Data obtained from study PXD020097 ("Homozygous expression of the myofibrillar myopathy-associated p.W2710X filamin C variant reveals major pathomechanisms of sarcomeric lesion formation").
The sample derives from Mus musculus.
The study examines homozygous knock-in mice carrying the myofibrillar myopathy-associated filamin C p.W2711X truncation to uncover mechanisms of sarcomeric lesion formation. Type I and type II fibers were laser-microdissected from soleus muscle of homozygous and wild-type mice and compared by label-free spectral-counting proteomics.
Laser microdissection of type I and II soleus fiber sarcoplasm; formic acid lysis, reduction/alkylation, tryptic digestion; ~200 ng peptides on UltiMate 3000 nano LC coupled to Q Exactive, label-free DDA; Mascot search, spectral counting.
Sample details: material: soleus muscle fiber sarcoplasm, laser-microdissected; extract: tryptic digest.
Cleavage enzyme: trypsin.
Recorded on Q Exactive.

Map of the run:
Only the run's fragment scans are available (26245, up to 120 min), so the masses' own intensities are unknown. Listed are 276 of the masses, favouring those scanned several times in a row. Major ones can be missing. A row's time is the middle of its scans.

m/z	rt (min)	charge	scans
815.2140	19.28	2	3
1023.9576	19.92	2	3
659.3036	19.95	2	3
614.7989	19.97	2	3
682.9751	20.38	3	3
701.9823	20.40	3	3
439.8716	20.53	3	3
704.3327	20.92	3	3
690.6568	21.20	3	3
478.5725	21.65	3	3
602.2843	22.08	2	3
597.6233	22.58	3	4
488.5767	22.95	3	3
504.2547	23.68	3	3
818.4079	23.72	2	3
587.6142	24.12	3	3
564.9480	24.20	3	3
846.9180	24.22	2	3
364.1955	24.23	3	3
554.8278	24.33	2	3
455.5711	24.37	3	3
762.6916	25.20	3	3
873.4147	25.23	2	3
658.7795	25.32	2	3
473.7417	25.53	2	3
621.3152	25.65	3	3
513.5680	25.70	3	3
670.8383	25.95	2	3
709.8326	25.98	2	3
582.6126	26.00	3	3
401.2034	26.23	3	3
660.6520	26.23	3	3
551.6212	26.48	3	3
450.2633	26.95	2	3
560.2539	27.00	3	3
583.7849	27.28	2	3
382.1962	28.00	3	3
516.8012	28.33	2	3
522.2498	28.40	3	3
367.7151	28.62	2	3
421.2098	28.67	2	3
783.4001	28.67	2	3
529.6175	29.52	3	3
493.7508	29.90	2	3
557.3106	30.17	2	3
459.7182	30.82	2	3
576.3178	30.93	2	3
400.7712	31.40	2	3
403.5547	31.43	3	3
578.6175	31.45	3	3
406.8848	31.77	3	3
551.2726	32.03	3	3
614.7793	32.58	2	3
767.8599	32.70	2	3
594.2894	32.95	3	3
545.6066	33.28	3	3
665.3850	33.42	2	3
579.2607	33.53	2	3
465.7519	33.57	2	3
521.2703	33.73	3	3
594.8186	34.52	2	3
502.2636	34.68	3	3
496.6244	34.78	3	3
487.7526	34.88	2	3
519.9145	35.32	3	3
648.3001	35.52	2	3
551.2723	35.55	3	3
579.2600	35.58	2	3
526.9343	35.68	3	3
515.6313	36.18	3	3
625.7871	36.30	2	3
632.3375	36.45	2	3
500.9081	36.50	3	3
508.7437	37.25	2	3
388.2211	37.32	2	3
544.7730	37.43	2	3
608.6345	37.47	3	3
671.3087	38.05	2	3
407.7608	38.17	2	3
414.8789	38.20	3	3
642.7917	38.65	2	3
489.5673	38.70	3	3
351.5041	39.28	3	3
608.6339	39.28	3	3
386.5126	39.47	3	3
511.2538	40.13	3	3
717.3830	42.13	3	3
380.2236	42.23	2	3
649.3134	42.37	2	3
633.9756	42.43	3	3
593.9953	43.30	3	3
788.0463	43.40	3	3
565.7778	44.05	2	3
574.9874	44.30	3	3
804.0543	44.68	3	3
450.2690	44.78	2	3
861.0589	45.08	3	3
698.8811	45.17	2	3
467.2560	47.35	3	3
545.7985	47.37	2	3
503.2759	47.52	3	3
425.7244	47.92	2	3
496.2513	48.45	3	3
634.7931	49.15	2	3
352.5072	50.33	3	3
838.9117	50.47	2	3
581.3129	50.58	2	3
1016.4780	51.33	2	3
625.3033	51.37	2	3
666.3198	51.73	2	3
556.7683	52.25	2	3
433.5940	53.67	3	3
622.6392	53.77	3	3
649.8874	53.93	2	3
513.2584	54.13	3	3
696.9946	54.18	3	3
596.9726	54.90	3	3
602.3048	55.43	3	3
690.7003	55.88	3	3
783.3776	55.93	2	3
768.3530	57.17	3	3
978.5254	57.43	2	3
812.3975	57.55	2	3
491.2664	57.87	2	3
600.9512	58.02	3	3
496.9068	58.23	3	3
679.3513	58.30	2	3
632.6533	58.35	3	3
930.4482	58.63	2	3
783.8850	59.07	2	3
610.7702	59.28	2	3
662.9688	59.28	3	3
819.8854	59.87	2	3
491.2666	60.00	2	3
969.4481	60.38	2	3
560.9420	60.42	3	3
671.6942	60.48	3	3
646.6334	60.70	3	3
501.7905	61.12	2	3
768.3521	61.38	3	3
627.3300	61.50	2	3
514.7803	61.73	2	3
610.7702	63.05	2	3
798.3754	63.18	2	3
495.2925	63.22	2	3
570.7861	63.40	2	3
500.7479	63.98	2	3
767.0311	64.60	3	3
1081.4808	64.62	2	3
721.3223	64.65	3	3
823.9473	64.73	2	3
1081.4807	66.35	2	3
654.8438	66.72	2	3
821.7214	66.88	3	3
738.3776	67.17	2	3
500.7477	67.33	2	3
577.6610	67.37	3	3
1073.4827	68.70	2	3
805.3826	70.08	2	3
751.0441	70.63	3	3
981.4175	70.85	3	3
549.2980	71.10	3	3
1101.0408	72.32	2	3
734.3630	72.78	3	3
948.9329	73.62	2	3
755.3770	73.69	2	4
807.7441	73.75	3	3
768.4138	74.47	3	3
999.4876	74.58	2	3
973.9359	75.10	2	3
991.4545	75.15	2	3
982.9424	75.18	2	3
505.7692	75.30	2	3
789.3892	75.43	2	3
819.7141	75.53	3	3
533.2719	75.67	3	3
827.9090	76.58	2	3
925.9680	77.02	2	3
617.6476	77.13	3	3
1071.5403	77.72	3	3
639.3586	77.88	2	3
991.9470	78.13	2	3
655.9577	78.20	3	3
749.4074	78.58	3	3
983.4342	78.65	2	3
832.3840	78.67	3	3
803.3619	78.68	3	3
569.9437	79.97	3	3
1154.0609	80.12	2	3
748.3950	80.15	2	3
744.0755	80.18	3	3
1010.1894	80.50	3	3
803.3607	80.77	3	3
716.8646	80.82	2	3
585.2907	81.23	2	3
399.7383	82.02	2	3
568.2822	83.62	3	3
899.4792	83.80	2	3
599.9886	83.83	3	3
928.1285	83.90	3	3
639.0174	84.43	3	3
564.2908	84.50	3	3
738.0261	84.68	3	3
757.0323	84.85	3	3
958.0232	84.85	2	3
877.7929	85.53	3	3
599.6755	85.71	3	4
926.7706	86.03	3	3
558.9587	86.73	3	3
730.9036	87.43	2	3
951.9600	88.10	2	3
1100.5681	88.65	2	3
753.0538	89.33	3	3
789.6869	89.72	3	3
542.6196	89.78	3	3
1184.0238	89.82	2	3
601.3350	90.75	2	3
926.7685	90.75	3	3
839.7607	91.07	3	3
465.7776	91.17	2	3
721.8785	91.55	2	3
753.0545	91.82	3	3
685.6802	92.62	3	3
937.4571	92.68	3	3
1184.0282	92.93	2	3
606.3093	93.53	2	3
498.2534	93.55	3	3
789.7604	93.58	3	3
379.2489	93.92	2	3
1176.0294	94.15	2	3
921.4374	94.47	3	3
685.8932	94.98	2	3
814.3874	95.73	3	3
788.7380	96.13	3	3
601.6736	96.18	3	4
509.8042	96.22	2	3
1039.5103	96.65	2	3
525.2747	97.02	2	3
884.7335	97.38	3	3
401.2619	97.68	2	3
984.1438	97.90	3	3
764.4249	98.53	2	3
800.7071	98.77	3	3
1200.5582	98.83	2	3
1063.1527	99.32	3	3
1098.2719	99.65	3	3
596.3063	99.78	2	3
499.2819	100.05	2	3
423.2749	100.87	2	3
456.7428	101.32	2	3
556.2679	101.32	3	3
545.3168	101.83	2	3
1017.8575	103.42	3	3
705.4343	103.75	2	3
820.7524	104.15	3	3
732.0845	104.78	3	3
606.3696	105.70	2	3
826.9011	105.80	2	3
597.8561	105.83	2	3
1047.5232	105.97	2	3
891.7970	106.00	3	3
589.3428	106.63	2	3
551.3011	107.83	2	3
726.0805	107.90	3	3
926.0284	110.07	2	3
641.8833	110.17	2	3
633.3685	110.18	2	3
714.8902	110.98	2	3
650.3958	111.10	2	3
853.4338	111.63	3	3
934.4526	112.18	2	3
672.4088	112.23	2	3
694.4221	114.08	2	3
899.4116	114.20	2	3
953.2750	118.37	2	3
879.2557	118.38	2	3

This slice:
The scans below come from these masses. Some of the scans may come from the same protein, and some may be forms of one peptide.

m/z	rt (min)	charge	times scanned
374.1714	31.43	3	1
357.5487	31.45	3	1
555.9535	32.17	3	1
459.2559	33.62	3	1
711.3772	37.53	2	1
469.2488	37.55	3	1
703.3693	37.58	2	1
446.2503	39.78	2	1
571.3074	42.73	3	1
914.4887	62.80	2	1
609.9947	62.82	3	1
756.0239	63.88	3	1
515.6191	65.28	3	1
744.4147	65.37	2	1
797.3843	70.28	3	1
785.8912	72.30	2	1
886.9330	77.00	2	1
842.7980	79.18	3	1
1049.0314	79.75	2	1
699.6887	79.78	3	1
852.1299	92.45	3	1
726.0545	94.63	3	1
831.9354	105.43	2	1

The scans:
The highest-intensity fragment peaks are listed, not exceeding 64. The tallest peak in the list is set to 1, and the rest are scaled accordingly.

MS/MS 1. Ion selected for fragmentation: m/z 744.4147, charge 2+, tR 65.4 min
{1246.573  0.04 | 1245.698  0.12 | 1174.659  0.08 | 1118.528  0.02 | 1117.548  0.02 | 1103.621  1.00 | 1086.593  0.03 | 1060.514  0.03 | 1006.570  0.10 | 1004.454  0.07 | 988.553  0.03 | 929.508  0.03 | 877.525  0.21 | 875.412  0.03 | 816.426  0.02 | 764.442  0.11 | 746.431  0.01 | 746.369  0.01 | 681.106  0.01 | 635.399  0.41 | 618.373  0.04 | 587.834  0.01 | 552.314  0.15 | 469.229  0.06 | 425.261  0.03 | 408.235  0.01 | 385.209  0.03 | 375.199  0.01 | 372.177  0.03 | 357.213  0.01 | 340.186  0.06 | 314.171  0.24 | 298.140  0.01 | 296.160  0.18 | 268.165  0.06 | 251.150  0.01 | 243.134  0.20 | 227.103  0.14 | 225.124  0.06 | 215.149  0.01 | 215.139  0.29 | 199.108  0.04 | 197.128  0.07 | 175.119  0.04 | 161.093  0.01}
Ions assigned:
- y9+, 1103.621
- y5+, 635.399
- a2+, 215.139
- b3+, 314.171
- y7+, 877.525
- b2+, 243.134
- b3-H2O+, 296.160
- y9++, 552.314
- internal PE, 227.103
- y11+, 1245.698
- y6+, 764.442
- y8+, 1006.570
- y10+, 1174.659
- internal PELE, 469.229
- b2-H2O+, 225.124
- internal PEL, 340.186
- internal PE-CO, 199.108
- y1+, 175.119
- y5-NH3+, 618.373
- b4+, 385.209
- y9-NH3+, 1086.593
- y8-H2O+, 988.553
- y3+, 425.261
- y3-NH3+, 408.235
- y6-H2O+, 746.431
- internal LH, 251.150
- y10++, 587.834
- a4+, 357.213
- internal APE, 298.140
Top hit: EIAAPELEPLHLR 99%
Source protein: Titin (Ttn, A2ASS6)
Apparently also in the isolation window: IEELEEEIEAER [z=2] - b3+ 372.177, y3+ 375.199, y6+ 746.369, y7+ 875.412, y8+ 1004.454, y10+ 1246.573

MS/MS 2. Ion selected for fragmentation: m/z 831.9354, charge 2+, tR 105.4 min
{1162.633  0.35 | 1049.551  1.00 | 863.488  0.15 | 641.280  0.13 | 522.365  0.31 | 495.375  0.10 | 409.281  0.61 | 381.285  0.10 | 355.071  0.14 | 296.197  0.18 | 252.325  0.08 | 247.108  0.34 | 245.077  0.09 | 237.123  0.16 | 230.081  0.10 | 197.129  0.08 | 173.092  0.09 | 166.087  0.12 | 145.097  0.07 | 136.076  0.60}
Ions assigned:
- b10+, 1049.551
- b4+, 409.281
- immonium Y, 136.076
- b11+, 1162.633
- b5+, 522.365
- internal PVV, 296.197
- y2+, 237.123
- b8+, 863.488
- internal PEDEGI, 641.280
- y1+, 166.087
- a4+, 381.285
- internal TA, 173.092
- internal ED, 245.077
- internal PV, 197.129
- internal TA-CO, 145.097
Top hit: IPVVLPEDEGIYTAF 99%
Source protein: Titin (Ttn, A2ASS6)

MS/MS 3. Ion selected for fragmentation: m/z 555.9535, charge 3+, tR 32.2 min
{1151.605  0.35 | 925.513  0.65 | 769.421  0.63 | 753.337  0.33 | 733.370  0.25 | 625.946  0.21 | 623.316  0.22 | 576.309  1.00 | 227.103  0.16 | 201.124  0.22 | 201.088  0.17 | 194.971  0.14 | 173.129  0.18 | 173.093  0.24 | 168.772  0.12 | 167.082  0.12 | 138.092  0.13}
Ions assigned:
- y10++, 576.309
- y8+, 925.513
- y6+, 769.421
- y10+, 1151.605
- y13++, 733.370
- internal TA, 173.093
- b2+, 201.124
- a2+, 173.129
- internal AE, 201.088
- internal PE, 227.103
Top hit: VTAENPEGVTEHK(+27.99)VK 35%
Source protein: Titin (Ttn, A2ASS6), if the peptide is right

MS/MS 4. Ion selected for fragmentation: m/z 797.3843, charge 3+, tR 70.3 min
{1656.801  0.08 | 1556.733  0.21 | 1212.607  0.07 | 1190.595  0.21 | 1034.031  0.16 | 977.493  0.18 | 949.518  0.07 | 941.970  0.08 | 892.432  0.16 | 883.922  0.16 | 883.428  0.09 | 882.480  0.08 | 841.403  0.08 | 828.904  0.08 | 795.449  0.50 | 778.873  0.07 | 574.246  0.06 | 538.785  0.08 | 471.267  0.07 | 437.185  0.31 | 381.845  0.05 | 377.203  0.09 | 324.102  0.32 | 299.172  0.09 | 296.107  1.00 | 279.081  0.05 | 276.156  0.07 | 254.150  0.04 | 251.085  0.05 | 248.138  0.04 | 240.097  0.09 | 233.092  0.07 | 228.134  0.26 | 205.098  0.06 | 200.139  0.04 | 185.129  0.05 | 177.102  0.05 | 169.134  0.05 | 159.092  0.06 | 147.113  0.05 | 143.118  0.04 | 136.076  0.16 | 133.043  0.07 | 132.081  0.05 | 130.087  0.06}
Ions assigned:
- a2+, 296.107
- b2+, 324.102
- b3+, 437.185
- internal VQ, 228.134
- y13+, 1556.733
- y17++, 977.493
- y18++, 1034.031
- immonium Y, 136.076
- y15-NH3++, 883.922
- y15++, 892.432
- y15-H2O++, 883.428
- y3+, 377.203
- internal AVQ, 299.172
- y16++, 941.970
- y8+, 949.518
- y13++, 778.873
- y2+, 276.156
- a1+, 133.043
- y1-NH3+, 130.087
- y1+, 147.113
- internal LA, 185.129
- internal VQ-CO, 200.139
Top hit: C(+57.02)YLAVQVSEEFDKETTLTEK 90%
Source protein: Titin (Ttn, A2ASS6)

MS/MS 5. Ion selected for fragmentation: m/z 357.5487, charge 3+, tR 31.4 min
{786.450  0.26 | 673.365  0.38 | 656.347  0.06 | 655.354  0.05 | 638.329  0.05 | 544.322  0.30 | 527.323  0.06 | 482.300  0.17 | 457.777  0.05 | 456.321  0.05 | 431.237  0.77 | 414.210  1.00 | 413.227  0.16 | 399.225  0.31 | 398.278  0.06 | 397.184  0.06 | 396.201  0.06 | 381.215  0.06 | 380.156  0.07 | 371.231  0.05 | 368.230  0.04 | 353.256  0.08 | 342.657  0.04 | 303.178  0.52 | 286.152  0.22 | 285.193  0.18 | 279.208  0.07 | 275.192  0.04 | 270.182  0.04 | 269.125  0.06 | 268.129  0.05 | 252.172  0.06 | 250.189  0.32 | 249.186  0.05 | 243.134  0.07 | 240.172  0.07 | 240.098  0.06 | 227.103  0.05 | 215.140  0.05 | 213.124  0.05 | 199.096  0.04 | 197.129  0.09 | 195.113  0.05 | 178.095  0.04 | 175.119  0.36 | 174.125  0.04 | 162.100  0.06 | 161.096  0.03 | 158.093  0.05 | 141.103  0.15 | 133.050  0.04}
Ions assigned:
- y3-NH3+, 414.210
- y3+, 431.237
- y2+, 303.178
- y5+, 673.365
- y1+, 175.119
- y4+, 544.322
- y6+, 786.450
- y2-NH3+, 286.152
- b2+, 285.193
- y3-H2O+, 413.227
- internal LE, 243.134
- b3+, 398.278
- b4+, 527.323
- y1-NH3+, 158.093
- y5-H2O+, 655.354
- internal KLE, 371.231
- y7++, 457.777
- internal LE-CO, 215.140
Top hit: (+57.02)-VKLEIQQR 90%
Source protein: Titin (Ttn, A2ASS6)

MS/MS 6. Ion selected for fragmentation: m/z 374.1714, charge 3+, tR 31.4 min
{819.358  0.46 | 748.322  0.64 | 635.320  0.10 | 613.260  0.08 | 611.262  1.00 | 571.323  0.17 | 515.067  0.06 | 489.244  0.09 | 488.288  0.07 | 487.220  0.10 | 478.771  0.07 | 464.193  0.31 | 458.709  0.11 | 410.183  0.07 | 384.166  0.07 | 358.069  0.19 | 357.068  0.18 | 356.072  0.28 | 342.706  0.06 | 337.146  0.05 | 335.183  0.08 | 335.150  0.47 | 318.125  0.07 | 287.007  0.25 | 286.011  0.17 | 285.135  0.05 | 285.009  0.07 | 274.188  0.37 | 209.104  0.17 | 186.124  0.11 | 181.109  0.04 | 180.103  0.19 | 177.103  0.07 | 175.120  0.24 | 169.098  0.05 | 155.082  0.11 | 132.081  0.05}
Ions assigned:
- y4+, 611.262
- y5+, 748.322
- y2+, 335.150
- y6+, 819.358
- y3+, 464.193
- y1+, 175.120
- internal AH, 209.104
- internal GP, 155.082
- y7++, 458.709
- y8++, 487.220
- y6++, 410.183
- a2+, 177.103
- y2-NH3+, 318.125
- internal HF, 285.135
- internal PA, 169.098
- internal AH-CO, 181.109
Top hit: FGPAHFEC(+57.02)R 99%
Source protein: Titin (Ttn, A2ASS6)

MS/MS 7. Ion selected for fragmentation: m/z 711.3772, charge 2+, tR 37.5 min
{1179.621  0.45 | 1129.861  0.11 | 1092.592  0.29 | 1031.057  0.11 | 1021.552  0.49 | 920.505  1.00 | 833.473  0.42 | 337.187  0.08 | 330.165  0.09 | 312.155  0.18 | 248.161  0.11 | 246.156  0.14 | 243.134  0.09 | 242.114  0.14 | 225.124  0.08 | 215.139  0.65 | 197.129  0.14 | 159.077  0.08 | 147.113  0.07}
Ions assigned:
- y8+, 920.505
- a2+, 215.139
- y9+, 1021.552
- y11+, 1179.621
- y7+, 833.473
- y10+, 1092.592
- b3-H2O+, 312.155
- y2+, 248.161
- b3+, 330.165
- b2+, 243.134
- b2-H2O+, 225.124
- internal SA, 159.077
- y1+, 147.113
Top hit: ELSATSSTQK(+27.99)ITK 85%
Source protein: Titin (Ttn, A2ASS6)

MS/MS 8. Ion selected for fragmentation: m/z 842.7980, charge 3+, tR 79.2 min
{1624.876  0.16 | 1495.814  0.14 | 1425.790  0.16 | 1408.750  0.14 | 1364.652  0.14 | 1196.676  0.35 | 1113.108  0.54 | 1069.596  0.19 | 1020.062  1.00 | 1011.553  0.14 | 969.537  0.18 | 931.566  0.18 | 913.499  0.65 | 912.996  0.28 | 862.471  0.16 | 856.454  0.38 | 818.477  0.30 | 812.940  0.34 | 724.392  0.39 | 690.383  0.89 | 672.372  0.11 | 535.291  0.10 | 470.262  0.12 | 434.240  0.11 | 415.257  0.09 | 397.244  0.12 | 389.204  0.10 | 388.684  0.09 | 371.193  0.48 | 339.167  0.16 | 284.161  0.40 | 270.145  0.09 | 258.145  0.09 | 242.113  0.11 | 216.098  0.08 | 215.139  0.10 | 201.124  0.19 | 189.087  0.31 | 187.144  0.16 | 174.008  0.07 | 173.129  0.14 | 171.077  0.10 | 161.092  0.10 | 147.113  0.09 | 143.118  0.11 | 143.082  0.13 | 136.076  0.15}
Ions assigned:
- y18++, 1020.062
- y6+, 690.383
- y20++, 1113.108
- b4-H2O+, 371.193
- b3-H2O+, 284.161
- y10+, 1196.676
- y14++, 812.940
- b2+, 189.087
- y7+, 818.477
- y16++, 912.996
- internal IS, 201.124
- y19++, 1069.596
- y8+, 931.566
- y17++, 969.537
- internal TI-CO, 187.144
- y15++, 862.471
- y14+, 1624.876
- y13+, 1495.814
- internal IS-CO, 173.129
- y18-NH3++, 1011.553
- b5-H2O+, 470.262
- y6-H2O+, 672.372
- b4+, 389.204
- a2+, 161.092
- b2-H2O+, 171.077
- internal TI, 215.139
- y2-H2O+, 258.145
- internal VTLT, 415.257
- y1+, 147.113
Top hit: STISVTLTVEAVEHQIKPAFVEK 99%
Source protein: Titin (Ttn, A2ASS6)

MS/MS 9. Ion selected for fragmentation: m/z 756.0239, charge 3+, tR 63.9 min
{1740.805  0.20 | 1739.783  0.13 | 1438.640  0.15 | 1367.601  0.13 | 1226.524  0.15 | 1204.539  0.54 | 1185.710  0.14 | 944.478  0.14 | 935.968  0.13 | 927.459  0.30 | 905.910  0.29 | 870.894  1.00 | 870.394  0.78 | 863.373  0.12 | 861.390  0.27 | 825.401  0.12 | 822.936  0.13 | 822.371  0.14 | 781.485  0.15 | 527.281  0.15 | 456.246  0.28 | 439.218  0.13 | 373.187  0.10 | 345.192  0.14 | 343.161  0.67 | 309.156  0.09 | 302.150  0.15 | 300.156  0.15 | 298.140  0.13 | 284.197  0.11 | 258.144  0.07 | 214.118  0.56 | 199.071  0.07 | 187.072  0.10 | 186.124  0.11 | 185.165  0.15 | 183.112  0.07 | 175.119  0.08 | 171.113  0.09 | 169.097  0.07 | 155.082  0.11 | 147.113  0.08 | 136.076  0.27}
Ions assigned:
- y14++ iso1, 870.894
- y14++, 870.394
- b3+, 343.161
- b2+, 214.118
- y9+, 1204.539
- y15++, 905.910
- b4+, 456.246
- immonium Y, 136.076
- y14-H2O++, 861.390
- internal GEI, 300.156
- internal PGF, 302.150
- b5+, 527.281
- y11+, 1438.640
- y14+, 1739.783
- y3+, 439.218
- y10+, 1367.601
- y6+, 825.401
- a2+, 186.124
- internal PG, 155.082
- internal APGF, 373.187
- internal GE, 187.072
- y1+, 147.113
- y2-H2O+, 258.144
- internal AP, 169.097
Top hit: (+57.02)-VGEIAPGFAYSEYEKEYEK 70%
Source protein: Titin (Ttn, A2ASS6), if the peptide is right

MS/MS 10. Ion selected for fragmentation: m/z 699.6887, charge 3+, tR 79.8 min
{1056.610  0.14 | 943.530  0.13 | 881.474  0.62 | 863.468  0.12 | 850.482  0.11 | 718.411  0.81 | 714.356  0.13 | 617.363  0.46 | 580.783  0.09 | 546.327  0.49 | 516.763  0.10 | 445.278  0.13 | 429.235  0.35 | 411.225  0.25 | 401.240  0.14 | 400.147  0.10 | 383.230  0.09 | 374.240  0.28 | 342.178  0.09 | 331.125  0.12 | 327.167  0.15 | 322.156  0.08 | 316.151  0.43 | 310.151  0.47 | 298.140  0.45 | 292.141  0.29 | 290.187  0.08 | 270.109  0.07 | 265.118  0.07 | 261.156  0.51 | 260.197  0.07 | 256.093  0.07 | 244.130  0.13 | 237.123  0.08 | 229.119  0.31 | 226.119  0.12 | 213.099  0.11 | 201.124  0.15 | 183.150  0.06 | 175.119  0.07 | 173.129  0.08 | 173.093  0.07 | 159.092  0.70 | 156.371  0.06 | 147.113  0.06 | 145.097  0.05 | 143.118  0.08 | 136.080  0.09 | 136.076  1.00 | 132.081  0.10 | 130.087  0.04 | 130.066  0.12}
Ions assigned:
- immonium Y, 136.076
- y7+, 718.411
- immonium W, 159.092
- y8+, 881.474
- y2+, 261.156
- y5+, 546.327
- y6+, 617.363
- b3-H2O+, 298.140
- b3+, 316.151
- b4+, 429.235
- b2+, 229.119
- y3+, 374.240
- b4-H2O+, 411.225
- a2+, 201.124
- a4+, 401.240
- y2-NH3+, 244.130
- y4+, 445.278
- internal SQD, 331.125
- y8-H2O+, 863.468
- internal YT-CO, 237.123
- internal YT, 265.118
- internal TA, 173.093
- y1+, 147.113
- internal TA-CO, 145.097
- y1-NH3+, 130.087
Top hit: IDSIISQDSAWYTATAINK 99%
Source protein: Titin (Ttn, A2ASS6)

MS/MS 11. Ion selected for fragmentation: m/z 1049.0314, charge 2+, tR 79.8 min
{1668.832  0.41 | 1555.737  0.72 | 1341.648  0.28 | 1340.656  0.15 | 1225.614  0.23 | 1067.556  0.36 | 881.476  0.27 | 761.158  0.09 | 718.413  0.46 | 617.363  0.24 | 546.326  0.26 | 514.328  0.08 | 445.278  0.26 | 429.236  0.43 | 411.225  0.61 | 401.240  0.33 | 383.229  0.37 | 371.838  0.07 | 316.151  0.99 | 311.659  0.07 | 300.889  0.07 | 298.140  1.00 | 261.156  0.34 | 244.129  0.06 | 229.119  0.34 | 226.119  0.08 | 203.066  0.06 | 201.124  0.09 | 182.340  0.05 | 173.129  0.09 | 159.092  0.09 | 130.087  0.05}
Same neutral mass as scan 10, in a different charge state and at about the same time. Shared peaks include scan 10's b3+, b4+, y2+, y4+, y5+, y6+, y7+ and y8+.
Ions assigned:
- b3-H2O+, 298.140
- b3+, 316.151
- y14+, 1555.737
- b4-H2O+, 411.225
- y7+, 718.413
- b4+, 429.236
- y15+, 1668.832
- y9+, 1067.556
- b2+, 229.119
- y2+, 261.156
- a4+, 401.240
- y8+, 881.476
- y4+, 445.278
- y5+, 546.326
- y6+, 617.363
- y11+, 1225.614
- y12+, 1340.656
- immonium W, 159.092
- a2+, 201.124
- y2-NH3+, 244.129
- internal DS, 203.066
- y1-NH3+, 130.087
Top hit: IDSIISQDSAWYTATAINK 99%
Source protein: Titin (Ttn, A2ASS6)

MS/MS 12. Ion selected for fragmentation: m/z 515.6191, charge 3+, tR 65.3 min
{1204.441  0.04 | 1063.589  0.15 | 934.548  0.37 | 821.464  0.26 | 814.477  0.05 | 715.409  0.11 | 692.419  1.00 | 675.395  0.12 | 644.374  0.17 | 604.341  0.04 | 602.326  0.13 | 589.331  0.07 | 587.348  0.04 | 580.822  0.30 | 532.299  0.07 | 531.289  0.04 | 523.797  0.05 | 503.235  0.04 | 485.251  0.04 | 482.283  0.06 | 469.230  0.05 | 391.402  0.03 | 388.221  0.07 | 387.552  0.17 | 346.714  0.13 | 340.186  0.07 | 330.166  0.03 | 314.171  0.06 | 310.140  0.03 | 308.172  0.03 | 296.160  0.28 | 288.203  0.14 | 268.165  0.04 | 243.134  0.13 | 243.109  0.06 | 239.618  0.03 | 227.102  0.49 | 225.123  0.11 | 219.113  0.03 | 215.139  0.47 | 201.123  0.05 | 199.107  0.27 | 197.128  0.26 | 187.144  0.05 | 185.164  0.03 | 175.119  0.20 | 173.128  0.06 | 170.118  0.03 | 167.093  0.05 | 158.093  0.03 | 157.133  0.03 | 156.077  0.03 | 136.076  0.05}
Against scan 1, the neutral mass is about 57.02 Da heavier. The peaks in common include scan 1's b2+, b3+ and y1+. Moved by the same mass: that scan's y3+ to 482.283, y5+ to 692.419, y6+ to 821.464, y7+ to 934.548, y8+ to 1063.589.
Ions assigned:
- y5+, 692.419
- internal PE, 227.102
- a2+, 215.139
- y7+, 934.548
- y9++, 580.822
- b3-H2O+, 296.160
- internal PE-CO, 199.107
- y6+, 821.464
- y1+, 175.119
- y8+, 1063.589
- y2+, 288.203
- b2+, 243.134
- y5++, 346.714
- y5-NH3+, 675.395
- b2-H2O+, 225.123
- internal PEL, 340.186
- y8++, 532.299
- b3+, 314.171
- y3+, 482.283
- internal PELE, 469.230
- internal LH(+57.02), 308.172
- y1-NH3+, 158.093
Top hit: EIAAPELEPLH(+57.02)LR 90%
Source protein: Titin (Ttn, A2ASS6)

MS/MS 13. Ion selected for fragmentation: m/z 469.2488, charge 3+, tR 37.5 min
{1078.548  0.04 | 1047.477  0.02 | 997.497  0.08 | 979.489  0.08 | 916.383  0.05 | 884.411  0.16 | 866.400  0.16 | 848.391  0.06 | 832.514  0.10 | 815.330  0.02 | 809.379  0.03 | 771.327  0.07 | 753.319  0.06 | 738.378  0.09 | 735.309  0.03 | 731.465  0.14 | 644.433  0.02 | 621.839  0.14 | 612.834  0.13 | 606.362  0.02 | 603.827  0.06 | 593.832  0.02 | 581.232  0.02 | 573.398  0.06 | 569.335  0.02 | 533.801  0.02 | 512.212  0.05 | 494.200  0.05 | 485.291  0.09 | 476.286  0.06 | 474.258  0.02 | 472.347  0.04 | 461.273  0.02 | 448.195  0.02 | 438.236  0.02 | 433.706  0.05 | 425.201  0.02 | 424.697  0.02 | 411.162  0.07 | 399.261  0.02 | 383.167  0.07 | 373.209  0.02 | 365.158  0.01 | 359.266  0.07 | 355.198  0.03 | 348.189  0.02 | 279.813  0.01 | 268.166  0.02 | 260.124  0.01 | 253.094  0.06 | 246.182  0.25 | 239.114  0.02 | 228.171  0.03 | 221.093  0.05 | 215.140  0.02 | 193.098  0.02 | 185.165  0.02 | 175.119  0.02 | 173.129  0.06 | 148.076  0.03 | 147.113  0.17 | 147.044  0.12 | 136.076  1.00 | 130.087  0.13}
Ions assigned:
- immonium Y, 136.076
- y2+, 246.182
- y1+, 147.113
- y7+, 731.465
- y12++, 621.839
- y1-NH3+, 130.087
- y12-H2O++, 612.834
- y8+, 832.514
- y9++, 485.291
- y3+, 359.266
- internal GTDH, 411.162
- internal DH, 253.094
- y9-H2O++, 476.286
- y5+, 573.398
- b9-H2O+, 916.383
- b2+, 221.093
- y4+, 472.347
- y2-H2O+, 228.171
- y10-H2O++, 533.801
- internal SATL, 373.209
- b10+, 1047.477
- y6+, 644.433
- a2+, 193.098
- b8-H2O+, 815.330
- internal ATLI, 399.261
- internal TL, 215.140
- internal HT, 239.114
- internal TSA, 260.124
Top hit: YGTDHTSATLIVK 99%
Source protein: Titin (Ttn, A2ASS6)

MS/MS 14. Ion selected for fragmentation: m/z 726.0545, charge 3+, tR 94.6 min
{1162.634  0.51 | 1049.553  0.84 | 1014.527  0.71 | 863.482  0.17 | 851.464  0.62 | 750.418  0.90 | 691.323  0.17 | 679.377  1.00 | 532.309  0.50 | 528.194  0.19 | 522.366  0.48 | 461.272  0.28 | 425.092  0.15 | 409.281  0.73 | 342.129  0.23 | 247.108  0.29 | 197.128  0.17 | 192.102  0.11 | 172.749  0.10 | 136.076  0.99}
Against scan 2, the neutral mass is about 513.29 Da heavier. The peaks in common include that scan's b4+, b5+, b8+, b10+ and b11+. Shifted by that mass: that scan's y1+ to 679.377 (y6+ here), y2+ to 750.418 (y7+ here).
Ions assigned:
- y6+, 679.377
- immonium Y, 136.076
- y7+, 750.418
- b10+, 1049.553
- b4+, 409.281
- y9+, 1014.527
- y8+, 851.464
- b11+, 1162.634
- y5+, 532.309
- b5+, 522.366
- y4+, 461.272
- internal PED, 342.129
- internal PEDEG, 528.194
- internal PV, 197.128
- b8+, 863.482
Top hit: IPVVLPEDEGIYTAFASNIK 99%
Source protein: Titin (Ttn, A2ASS6)

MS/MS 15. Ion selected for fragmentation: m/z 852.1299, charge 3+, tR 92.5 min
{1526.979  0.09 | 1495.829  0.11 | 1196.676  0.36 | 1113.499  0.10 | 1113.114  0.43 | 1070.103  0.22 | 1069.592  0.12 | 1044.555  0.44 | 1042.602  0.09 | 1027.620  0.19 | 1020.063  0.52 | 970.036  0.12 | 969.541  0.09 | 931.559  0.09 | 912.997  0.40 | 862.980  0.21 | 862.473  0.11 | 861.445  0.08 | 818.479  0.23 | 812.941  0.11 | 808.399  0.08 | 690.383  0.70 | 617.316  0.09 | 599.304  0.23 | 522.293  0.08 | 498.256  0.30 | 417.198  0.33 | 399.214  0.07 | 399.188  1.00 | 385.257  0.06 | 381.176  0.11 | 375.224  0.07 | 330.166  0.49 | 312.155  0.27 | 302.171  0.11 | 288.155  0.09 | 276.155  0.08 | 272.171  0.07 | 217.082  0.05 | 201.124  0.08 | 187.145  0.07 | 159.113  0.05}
Against scan 8, the neutral mass is about 28.00 Da heavier. Recurring here: scan 8's y13+, y14++, y15++, y16++, y17++, y18++, y19++ and y20++. Shifted by that mass: that scan's b2+ to 217.082, b4+ to 417.198.
Ions assigned:
- b4-H2O+, 399.188
- y6+, 690.383
- y18++, 1020.063
- b3+, 330.166
- y20++, 1113.114
- y16++, 912.997
- y10+, 1196.676
- b4+, 417.198
- b5-H2O+, 498.256
- b3-H2O+, 312.155
- y7+, 818.479
- b6-H2O+, 599.304
- y15++ iso1, 862.980
- y17++ iso1, 970.036
- y19++, 1069.592
- y13+, 1495.829
- a3+, 302.171
- y14++, 812.941
- y15++, 862.473
- internal SVT, 288.155
- y8+, 931.559
- y9-NH3+, 1042.602
- y17++, 969.541
- b6+, 617.316
- y4+, 522.293
- y2+, 276.155
- internal IS, 201.124
- y3+, 375.224
- b2+, 217.082
Top hit: (+27.99)-STISVTLTVEAVEHQIKPAFVEK 75% or S(+27.99)TISVTLTVEAVEHQIKPAFVEK 10% or ST(+27.99)ISVTLTVEAVEHQIKPAFVEK 5%
The site of the modification is ambiguous.
Source protein: Titin (Ttn, A2ASS6)

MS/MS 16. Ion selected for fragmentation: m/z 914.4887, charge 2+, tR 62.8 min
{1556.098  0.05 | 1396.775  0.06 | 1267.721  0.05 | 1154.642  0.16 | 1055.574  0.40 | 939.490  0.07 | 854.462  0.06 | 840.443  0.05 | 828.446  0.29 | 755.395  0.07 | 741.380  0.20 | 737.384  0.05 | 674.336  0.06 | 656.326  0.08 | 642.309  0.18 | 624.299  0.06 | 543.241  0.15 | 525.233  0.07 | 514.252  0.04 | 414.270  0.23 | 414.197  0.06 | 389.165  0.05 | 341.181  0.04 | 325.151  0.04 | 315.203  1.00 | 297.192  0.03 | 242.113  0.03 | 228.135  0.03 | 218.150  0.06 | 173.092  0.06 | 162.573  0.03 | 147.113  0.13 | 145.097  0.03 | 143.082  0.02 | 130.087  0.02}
Ions assigned:
- y3+, 315.203
- y10+, 1055.574
- y8+, 828.446
- y4+, 414.270
- y11+, 1154.642
- b6-H2O+, 543.241
- y1+, 147.113
- b7-H2O+, 656.326
- b8-H2O+, 755.395
- y13+, 1396.775
- b2+, 173.092
- y2+, 218.150
- b7+, 674.336
- b9-H2O+, 854.462
- b5-H2O+, 414.197
- y12+, 1267.721
- internal STAE, 389.165
- b3-H2O+, 242.113
- internal VQ, 228.135
- y3-H2O+, 297.192
- a2+, 145.097
- y1-NH3+, 130.087
Top hit: ATSTAELVVQGEEVVPAK 99%
Source protein: Titin (Ttn, A2ASS6)

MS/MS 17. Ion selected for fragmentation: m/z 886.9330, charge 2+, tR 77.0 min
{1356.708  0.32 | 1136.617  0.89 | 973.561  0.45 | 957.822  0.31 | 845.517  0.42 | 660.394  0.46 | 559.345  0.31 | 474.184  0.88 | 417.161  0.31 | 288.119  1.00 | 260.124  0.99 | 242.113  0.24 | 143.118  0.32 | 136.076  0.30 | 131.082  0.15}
Ions assigned:
- b2+, 288.119
- a2+, 260.124
- y10+, 1136.617
- b4+, 474.184
- y6+, 660.394
- y9+, 973.561
- y12+, 1356.708
- y5+, 559.345
- b3+, 417.161
- immonium Y, 136.076
- a1+, 131.082
Top hit: (+57.02)-TEEGYYEAITAVELK 65% or TE(+57.02)EGYYEAITAVELK 5%
The site of the modification is ambiguous.
Source protein: Titin (Ttn, A2ASS6), if the peptide is right

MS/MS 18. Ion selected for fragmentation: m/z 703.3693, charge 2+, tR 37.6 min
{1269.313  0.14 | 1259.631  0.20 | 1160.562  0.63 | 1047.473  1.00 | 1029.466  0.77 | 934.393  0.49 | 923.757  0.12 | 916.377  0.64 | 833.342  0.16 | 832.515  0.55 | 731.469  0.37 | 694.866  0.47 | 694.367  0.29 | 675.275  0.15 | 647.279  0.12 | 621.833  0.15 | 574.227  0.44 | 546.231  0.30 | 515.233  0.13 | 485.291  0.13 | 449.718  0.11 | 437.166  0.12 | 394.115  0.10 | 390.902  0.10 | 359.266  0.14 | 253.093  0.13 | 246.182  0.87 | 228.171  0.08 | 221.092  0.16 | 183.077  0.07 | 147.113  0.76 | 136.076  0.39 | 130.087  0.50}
Same neutral mass as scan 13, at another charge and at about the same time. Shared peaks include scan 13's b10+, y1+, y2+, y3+, y7+, y8+, y9++ and y12++.
Ions assigned:
- b10+, 1047.473
- y2+, 246.182
- b10-H2O+, 1029.466
- y1+, 147.113
- b9-H2O+, 916.377
- b11+, 1160.562
- y8+, 832.515
- y1-NH3+, 130.087
- b9+, 934.393
- precursor-H2O++ iso1, 694.866
- b5+, 574.227
- immonium Y, 136.076
- y7+, 731.469
- a5+, 546.231
- precursor-H2O++, 694.367
- b12+, 1259.631
- b2+, 221.092
- b8+, 833.342
- y12++, 621.833
- b6+, 675.275
- y3+, 359.266
- y9++, 485.291
- internal DH, 253.093
- b10-H2O++, 515.233
- a6+, 647.279
- b4+, 437.166
- y2-H2O+, 228.171
Top hit: YGTDHTSATLIVK 99%
Source protein: Titin (Ttn, A2ASS6)

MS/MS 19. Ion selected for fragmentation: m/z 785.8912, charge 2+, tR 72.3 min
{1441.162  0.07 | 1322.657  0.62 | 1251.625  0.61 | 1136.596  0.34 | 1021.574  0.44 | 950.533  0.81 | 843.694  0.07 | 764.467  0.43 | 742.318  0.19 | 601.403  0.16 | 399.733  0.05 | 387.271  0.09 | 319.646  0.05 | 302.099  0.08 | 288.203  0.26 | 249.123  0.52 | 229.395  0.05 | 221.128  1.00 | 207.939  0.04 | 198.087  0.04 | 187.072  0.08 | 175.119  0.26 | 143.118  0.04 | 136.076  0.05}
Ions assigned:
- a2+, 221.128
- y8+, 950.533
- y12+, 1322.657
- y11+, 1251.625
- b2+, 249.123
- y9+, 1021.574
- y6+, 764.467
- y10+, 1136.596
- y1+, 175.119
- y2+, 288.203
- y5+, 601.403
- y3+, 387.271
- internal ADD, 302.099
- internal AD, 187.072
- immonium Y, 136.076
Top hit: TFADDAGEYTIVIR 99%
Source protein: Titin (Ttn, A2ASS6)

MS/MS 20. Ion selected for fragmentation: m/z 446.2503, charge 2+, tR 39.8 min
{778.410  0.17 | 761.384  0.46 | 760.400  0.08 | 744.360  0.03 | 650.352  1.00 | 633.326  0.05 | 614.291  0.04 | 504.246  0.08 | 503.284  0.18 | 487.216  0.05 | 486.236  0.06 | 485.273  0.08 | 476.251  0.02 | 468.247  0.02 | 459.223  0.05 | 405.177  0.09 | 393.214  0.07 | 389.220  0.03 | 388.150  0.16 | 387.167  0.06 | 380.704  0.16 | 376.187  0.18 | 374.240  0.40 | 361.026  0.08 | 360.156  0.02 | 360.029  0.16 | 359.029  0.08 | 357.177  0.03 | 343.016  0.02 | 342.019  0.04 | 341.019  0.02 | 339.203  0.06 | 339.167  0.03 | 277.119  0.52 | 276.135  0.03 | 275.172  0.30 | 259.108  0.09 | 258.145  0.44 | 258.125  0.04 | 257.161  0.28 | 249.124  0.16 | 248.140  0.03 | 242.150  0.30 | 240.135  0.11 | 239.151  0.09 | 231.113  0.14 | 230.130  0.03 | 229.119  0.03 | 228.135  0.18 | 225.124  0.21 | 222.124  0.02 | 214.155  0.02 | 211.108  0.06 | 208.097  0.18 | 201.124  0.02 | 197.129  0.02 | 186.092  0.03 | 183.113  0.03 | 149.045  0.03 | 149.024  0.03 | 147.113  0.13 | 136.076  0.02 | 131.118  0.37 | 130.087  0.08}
Ions assigned:
- y5+, 650.352
- internal FE, 277.119
- y6-NH3+, 761.384
- y2-NH3+, 258.145
- y3+, 374.240
- b2+, 242.150
- y2+, 275.172
- y2-H2O+, 257.161
- b2-NH3+, 225.124
- internal VQ, 228.135
- internal FEV, 376.187
- y4+, 503.284
- y6+, 778.410
- internal FE-CO, 249.124
- y6-H2O++, 380.704
- y1+, 147.113
- internal FE-H2O, 259.108
- internal QFE, 405.177
- y6-H2O+, 760.400
- y1-NH3+, 130.087
- internal QFEV, 504.246
- y4-H2O+, 485.273
- internal EV-H2O, 211.108
- internal QFE-H2O, 387.167
- y5-NH3+, 633.326
- internal EVQ, 357.177
- internal QF-CO, 248.140
- internal QF, 276.135
- internal EVQ-H2O, 339.167
- internal EV, 229.119
- b3+, 389.220
- internal EV-CO, 201.124
- a2+, 214.155
Top hit: LQFEVQK 99%
Source protein: Titin (Ttn, A2ASS6)

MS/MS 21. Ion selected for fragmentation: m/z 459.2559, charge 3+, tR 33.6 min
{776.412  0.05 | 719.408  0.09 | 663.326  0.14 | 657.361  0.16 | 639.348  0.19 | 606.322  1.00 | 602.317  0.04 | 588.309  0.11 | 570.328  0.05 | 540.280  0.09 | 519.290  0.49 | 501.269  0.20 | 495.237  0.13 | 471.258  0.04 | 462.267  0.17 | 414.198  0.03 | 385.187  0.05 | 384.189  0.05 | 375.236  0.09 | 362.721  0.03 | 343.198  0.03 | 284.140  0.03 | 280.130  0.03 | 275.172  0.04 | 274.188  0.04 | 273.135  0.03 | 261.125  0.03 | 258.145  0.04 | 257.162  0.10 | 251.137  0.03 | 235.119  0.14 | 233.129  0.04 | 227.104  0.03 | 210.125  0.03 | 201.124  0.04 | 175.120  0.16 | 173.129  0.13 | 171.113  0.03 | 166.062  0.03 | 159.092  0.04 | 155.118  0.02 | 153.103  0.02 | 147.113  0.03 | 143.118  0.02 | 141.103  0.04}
Ions assigned:
- y6+, 606.322
- y5+, 519.290
- b10++, 501.269
- b6-H2O+, 639.348
- y4+, 462.267
- b6+, 657.361
- y1+, 175.120
- internal SI-CO, 173.129
- y6-H2O+, 588.309
- y2-NH3+, 257.162
- y7+, 719.408
- y3+, 375.236
- b5+, 570.328
- b4+, 471.258
- y2+, 274.188
- internal SI, 201.124
- internal ISG, 258.145
- internal VGVS, 343.198
Top hit: (+57.02)-KEVGVSISGSTVR 50%
Source protein: Titin (Ttn, A2ASS6), if the peptide is right

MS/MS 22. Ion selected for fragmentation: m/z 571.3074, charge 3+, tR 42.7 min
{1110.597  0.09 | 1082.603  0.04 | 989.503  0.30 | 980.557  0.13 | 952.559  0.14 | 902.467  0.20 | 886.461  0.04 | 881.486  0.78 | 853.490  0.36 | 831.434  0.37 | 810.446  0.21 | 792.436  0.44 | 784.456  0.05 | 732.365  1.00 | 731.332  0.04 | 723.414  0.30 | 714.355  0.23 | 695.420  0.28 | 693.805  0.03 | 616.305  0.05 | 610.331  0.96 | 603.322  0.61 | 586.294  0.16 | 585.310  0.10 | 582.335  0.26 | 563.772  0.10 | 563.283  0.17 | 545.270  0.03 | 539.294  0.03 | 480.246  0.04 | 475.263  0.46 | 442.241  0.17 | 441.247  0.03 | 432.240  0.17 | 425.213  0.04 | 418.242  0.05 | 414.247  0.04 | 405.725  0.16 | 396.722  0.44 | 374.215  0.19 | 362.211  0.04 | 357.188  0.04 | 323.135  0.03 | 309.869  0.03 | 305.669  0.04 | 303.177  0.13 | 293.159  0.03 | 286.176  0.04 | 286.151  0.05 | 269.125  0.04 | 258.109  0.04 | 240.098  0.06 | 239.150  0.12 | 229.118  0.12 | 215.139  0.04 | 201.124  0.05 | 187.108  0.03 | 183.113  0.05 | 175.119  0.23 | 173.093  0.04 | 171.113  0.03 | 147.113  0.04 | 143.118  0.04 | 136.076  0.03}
Ions assigned:
- y6+, 732.365
- b5+, 610.331
- b8+, 881.486
- y5+, 603.322
- y4+, 475.263
- b7-H2O++, 396.722
- b7-H2O+, 792.436
- y7+, 831.434
- a8+, 853.490
- b6+, 723.414
- y9+, 989.503
- a6+, 695.420
- a5+, 582.335
- y1+, 175.119
- y6-H2O+, 714.355
- b7+, 810.446
- y8+, 902.467
- y3+, 374.215
- b3+, 442.241
- b8-H2O++, 432.240
- y5-NH3+, 586.294
- b7++, 405.725
- a9+, 952.559
- y2+, 303.177
- b9+, 980.557
- internal VE, 229.118
- y5-H2O+, 585.310
- internal EQ-H2O, 240.098
- internal IS, 201.124
- y2-NH3+, 286.151
- internal IS-H2O, 183.113
- y3-NH3+, 357.188
- b5++, 305.669
- internal AV-CO, 143.118
- internal EQ, 258.109
- a3+, 414.247
- b3-NH3+, 425.213
- internal TA, 173.093
- b6++, 362.211
- b4+, 539.294
- y5-H2O++, 293.159
- b8++, 441.247
- internal AV, 171.113
Top hit: (+57.02)-VREPAISAVEQTAQR 50% or VRE(+57.02)PAISAVEQTAQR 20%
The site of the modification is ambiguous.
Source protein: Titin (Ttn, A2ASS6), if the peptide is right

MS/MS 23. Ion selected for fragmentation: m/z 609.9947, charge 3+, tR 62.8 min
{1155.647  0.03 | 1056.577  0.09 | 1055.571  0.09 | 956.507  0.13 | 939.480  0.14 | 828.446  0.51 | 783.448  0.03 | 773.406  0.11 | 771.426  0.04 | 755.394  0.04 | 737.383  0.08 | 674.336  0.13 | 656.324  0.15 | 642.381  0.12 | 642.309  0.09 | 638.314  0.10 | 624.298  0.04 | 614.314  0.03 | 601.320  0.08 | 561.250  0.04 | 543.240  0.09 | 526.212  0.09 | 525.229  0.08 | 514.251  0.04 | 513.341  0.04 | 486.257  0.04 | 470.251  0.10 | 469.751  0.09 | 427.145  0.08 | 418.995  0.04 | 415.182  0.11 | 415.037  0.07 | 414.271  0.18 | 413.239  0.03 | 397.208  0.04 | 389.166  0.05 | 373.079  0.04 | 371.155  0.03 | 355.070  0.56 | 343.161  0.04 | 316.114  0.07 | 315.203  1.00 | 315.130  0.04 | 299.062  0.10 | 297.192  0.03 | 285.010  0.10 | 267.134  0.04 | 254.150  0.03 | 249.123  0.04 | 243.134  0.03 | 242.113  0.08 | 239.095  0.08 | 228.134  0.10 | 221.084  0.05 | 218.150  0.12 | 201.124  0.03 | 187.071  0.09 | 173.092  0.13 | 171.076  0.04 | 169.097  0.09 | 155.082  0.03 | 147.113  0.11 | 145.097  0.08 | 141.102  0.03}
Same neutral mass as scan 16, in a different charge state and at about the same time. Shared peaks include that scan's b2+, b7+, y1+, y2+, y3+, y4+, y8+ and y10+.
Ions assigned:
- y3+, 315.203
- y8+, 828.446
- y4+, 414.271
- b7-H2O+, 656.324
- y9-NH3+, 939.480
- y9+, 956.507
- b2+, 173.092
- b7+, 674.336
- y6+, 642.381
- y2+, 218.150
- b8+, 773.406
- y1+, 147.113
- internal GEEV, 415.182
- y9-H2O++ iso1, 470.251
- internal VQ, 228.134
- internal PA, 169.097
- y10+ iso1, 1056.577
- y10+, 1055.571
- internal GE, 187.071
- b6-H2O+, 543.240
- y9-H2O++, 469.751
- b3-H2O+, 242.113
- a2+, 145.097
- internal GEE, 316.114
- internal STAE, 389.166
- b6+, 561.250
- y5+, 513.341
- b4-H2O+, 343.161
- y7+, 771.426
- b8-H2O+, 755.394
- internal QGE, 315.130
- y3-H2O+, 297.192
- internal EL, 243.134
- internal PA-CO, 141.102
- b2-H2O+, 155.082
- internal AELV, 413.239
- y2-NH3+, 201.124
Top hit: ATSTAELVVQGEEVVPAK 99%
Source protein: Titin (Ttn, A2ASS6)

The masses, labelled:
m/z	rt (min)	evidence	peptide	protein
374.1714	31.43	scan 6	FGPAHFEC(+57.02)R	Ttn
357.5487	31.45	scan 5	(+57.02)-VKLEIQQR	Ttn
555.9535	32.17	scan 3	VTAENPEGVTEHK(+27.99)VK (only a guess)	Ttn, if the peptide is right
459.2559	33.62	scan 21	(+57.02)-KEVGVSISGSTVR (uncertain)	Ttn, if the peptide is right
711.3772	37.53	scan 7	ELSATSSTQK(+27.99)ITK	Ttn
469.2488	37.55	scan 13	YGTDHTSATLIVK	Ttn
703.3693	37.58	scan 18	YGTDHTSATLIVK	Ttn
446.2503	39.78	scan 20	LQFEVQK	Ttn
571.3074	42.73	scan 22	(+57.02)-VREPAISAVEQTAQR (uncertain)	Ttn, if the peptide is right
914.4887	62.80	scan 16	ATSTAELVVQGEEVVPAK	Ttn
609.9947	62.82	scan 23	ATSTAELVVQGEEVVPAK	Ttn
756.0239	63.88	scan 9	(+57.02)-VGEIAPGFAYSEYEKEYEK (uncertain)	Ttn, if the peptide is right
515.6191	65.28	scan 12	EIAAPELEPLH(+57.02)LR	Ttn
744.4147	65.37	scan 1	EIAAPELEPLHLR	Ttn
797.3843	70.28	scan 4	C(+57.02)YLAVQVSEEFDKETTLTEK	Ttn
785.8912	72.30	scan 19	TFADDAGEYTIVIR	Ttn
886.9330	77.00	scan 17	(+57.02)-TEEGYYEAITAVELK (uncertain)	Ttn, if the peptide is right
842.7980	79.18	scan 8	STISVTLTVEAVEHQIKPAFVEK	Ttn
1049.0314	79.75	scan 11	IDSIISQDSAWYTATAINK	Ttn
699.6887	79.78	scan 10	IDSIISQDSAWYTATAINK	Ttn
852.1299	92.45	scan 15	(+27.99)-STISVTLTVEAVEHQIKPAFVEK (site uncertain)	Ttn
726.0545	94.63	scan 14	IPVVLPEDEGIYTAFASNIK	Ttn
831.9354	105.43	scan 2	IPVVLPEDEGIYTAF	Ttn

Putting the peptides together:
- Scans 1, 2, 4, 5, 6, 7, 8, 10, 11, 12, 13, 14, 15, 16, 18, 19, 20 and 23: 13 peptides of Titin (Ttn, A2ASS6). These scans cover residues 185-202, 846-858, 1031-1050, 1148-1161, 1353-1372, 1545-1567, 1623-1641, 1677-1689, 1723-1731, 1789-1801, 1931-1938 and 1963-1969 of its 35213 residues. Scans 3, 9, 17, 21 and 22 may belong here too.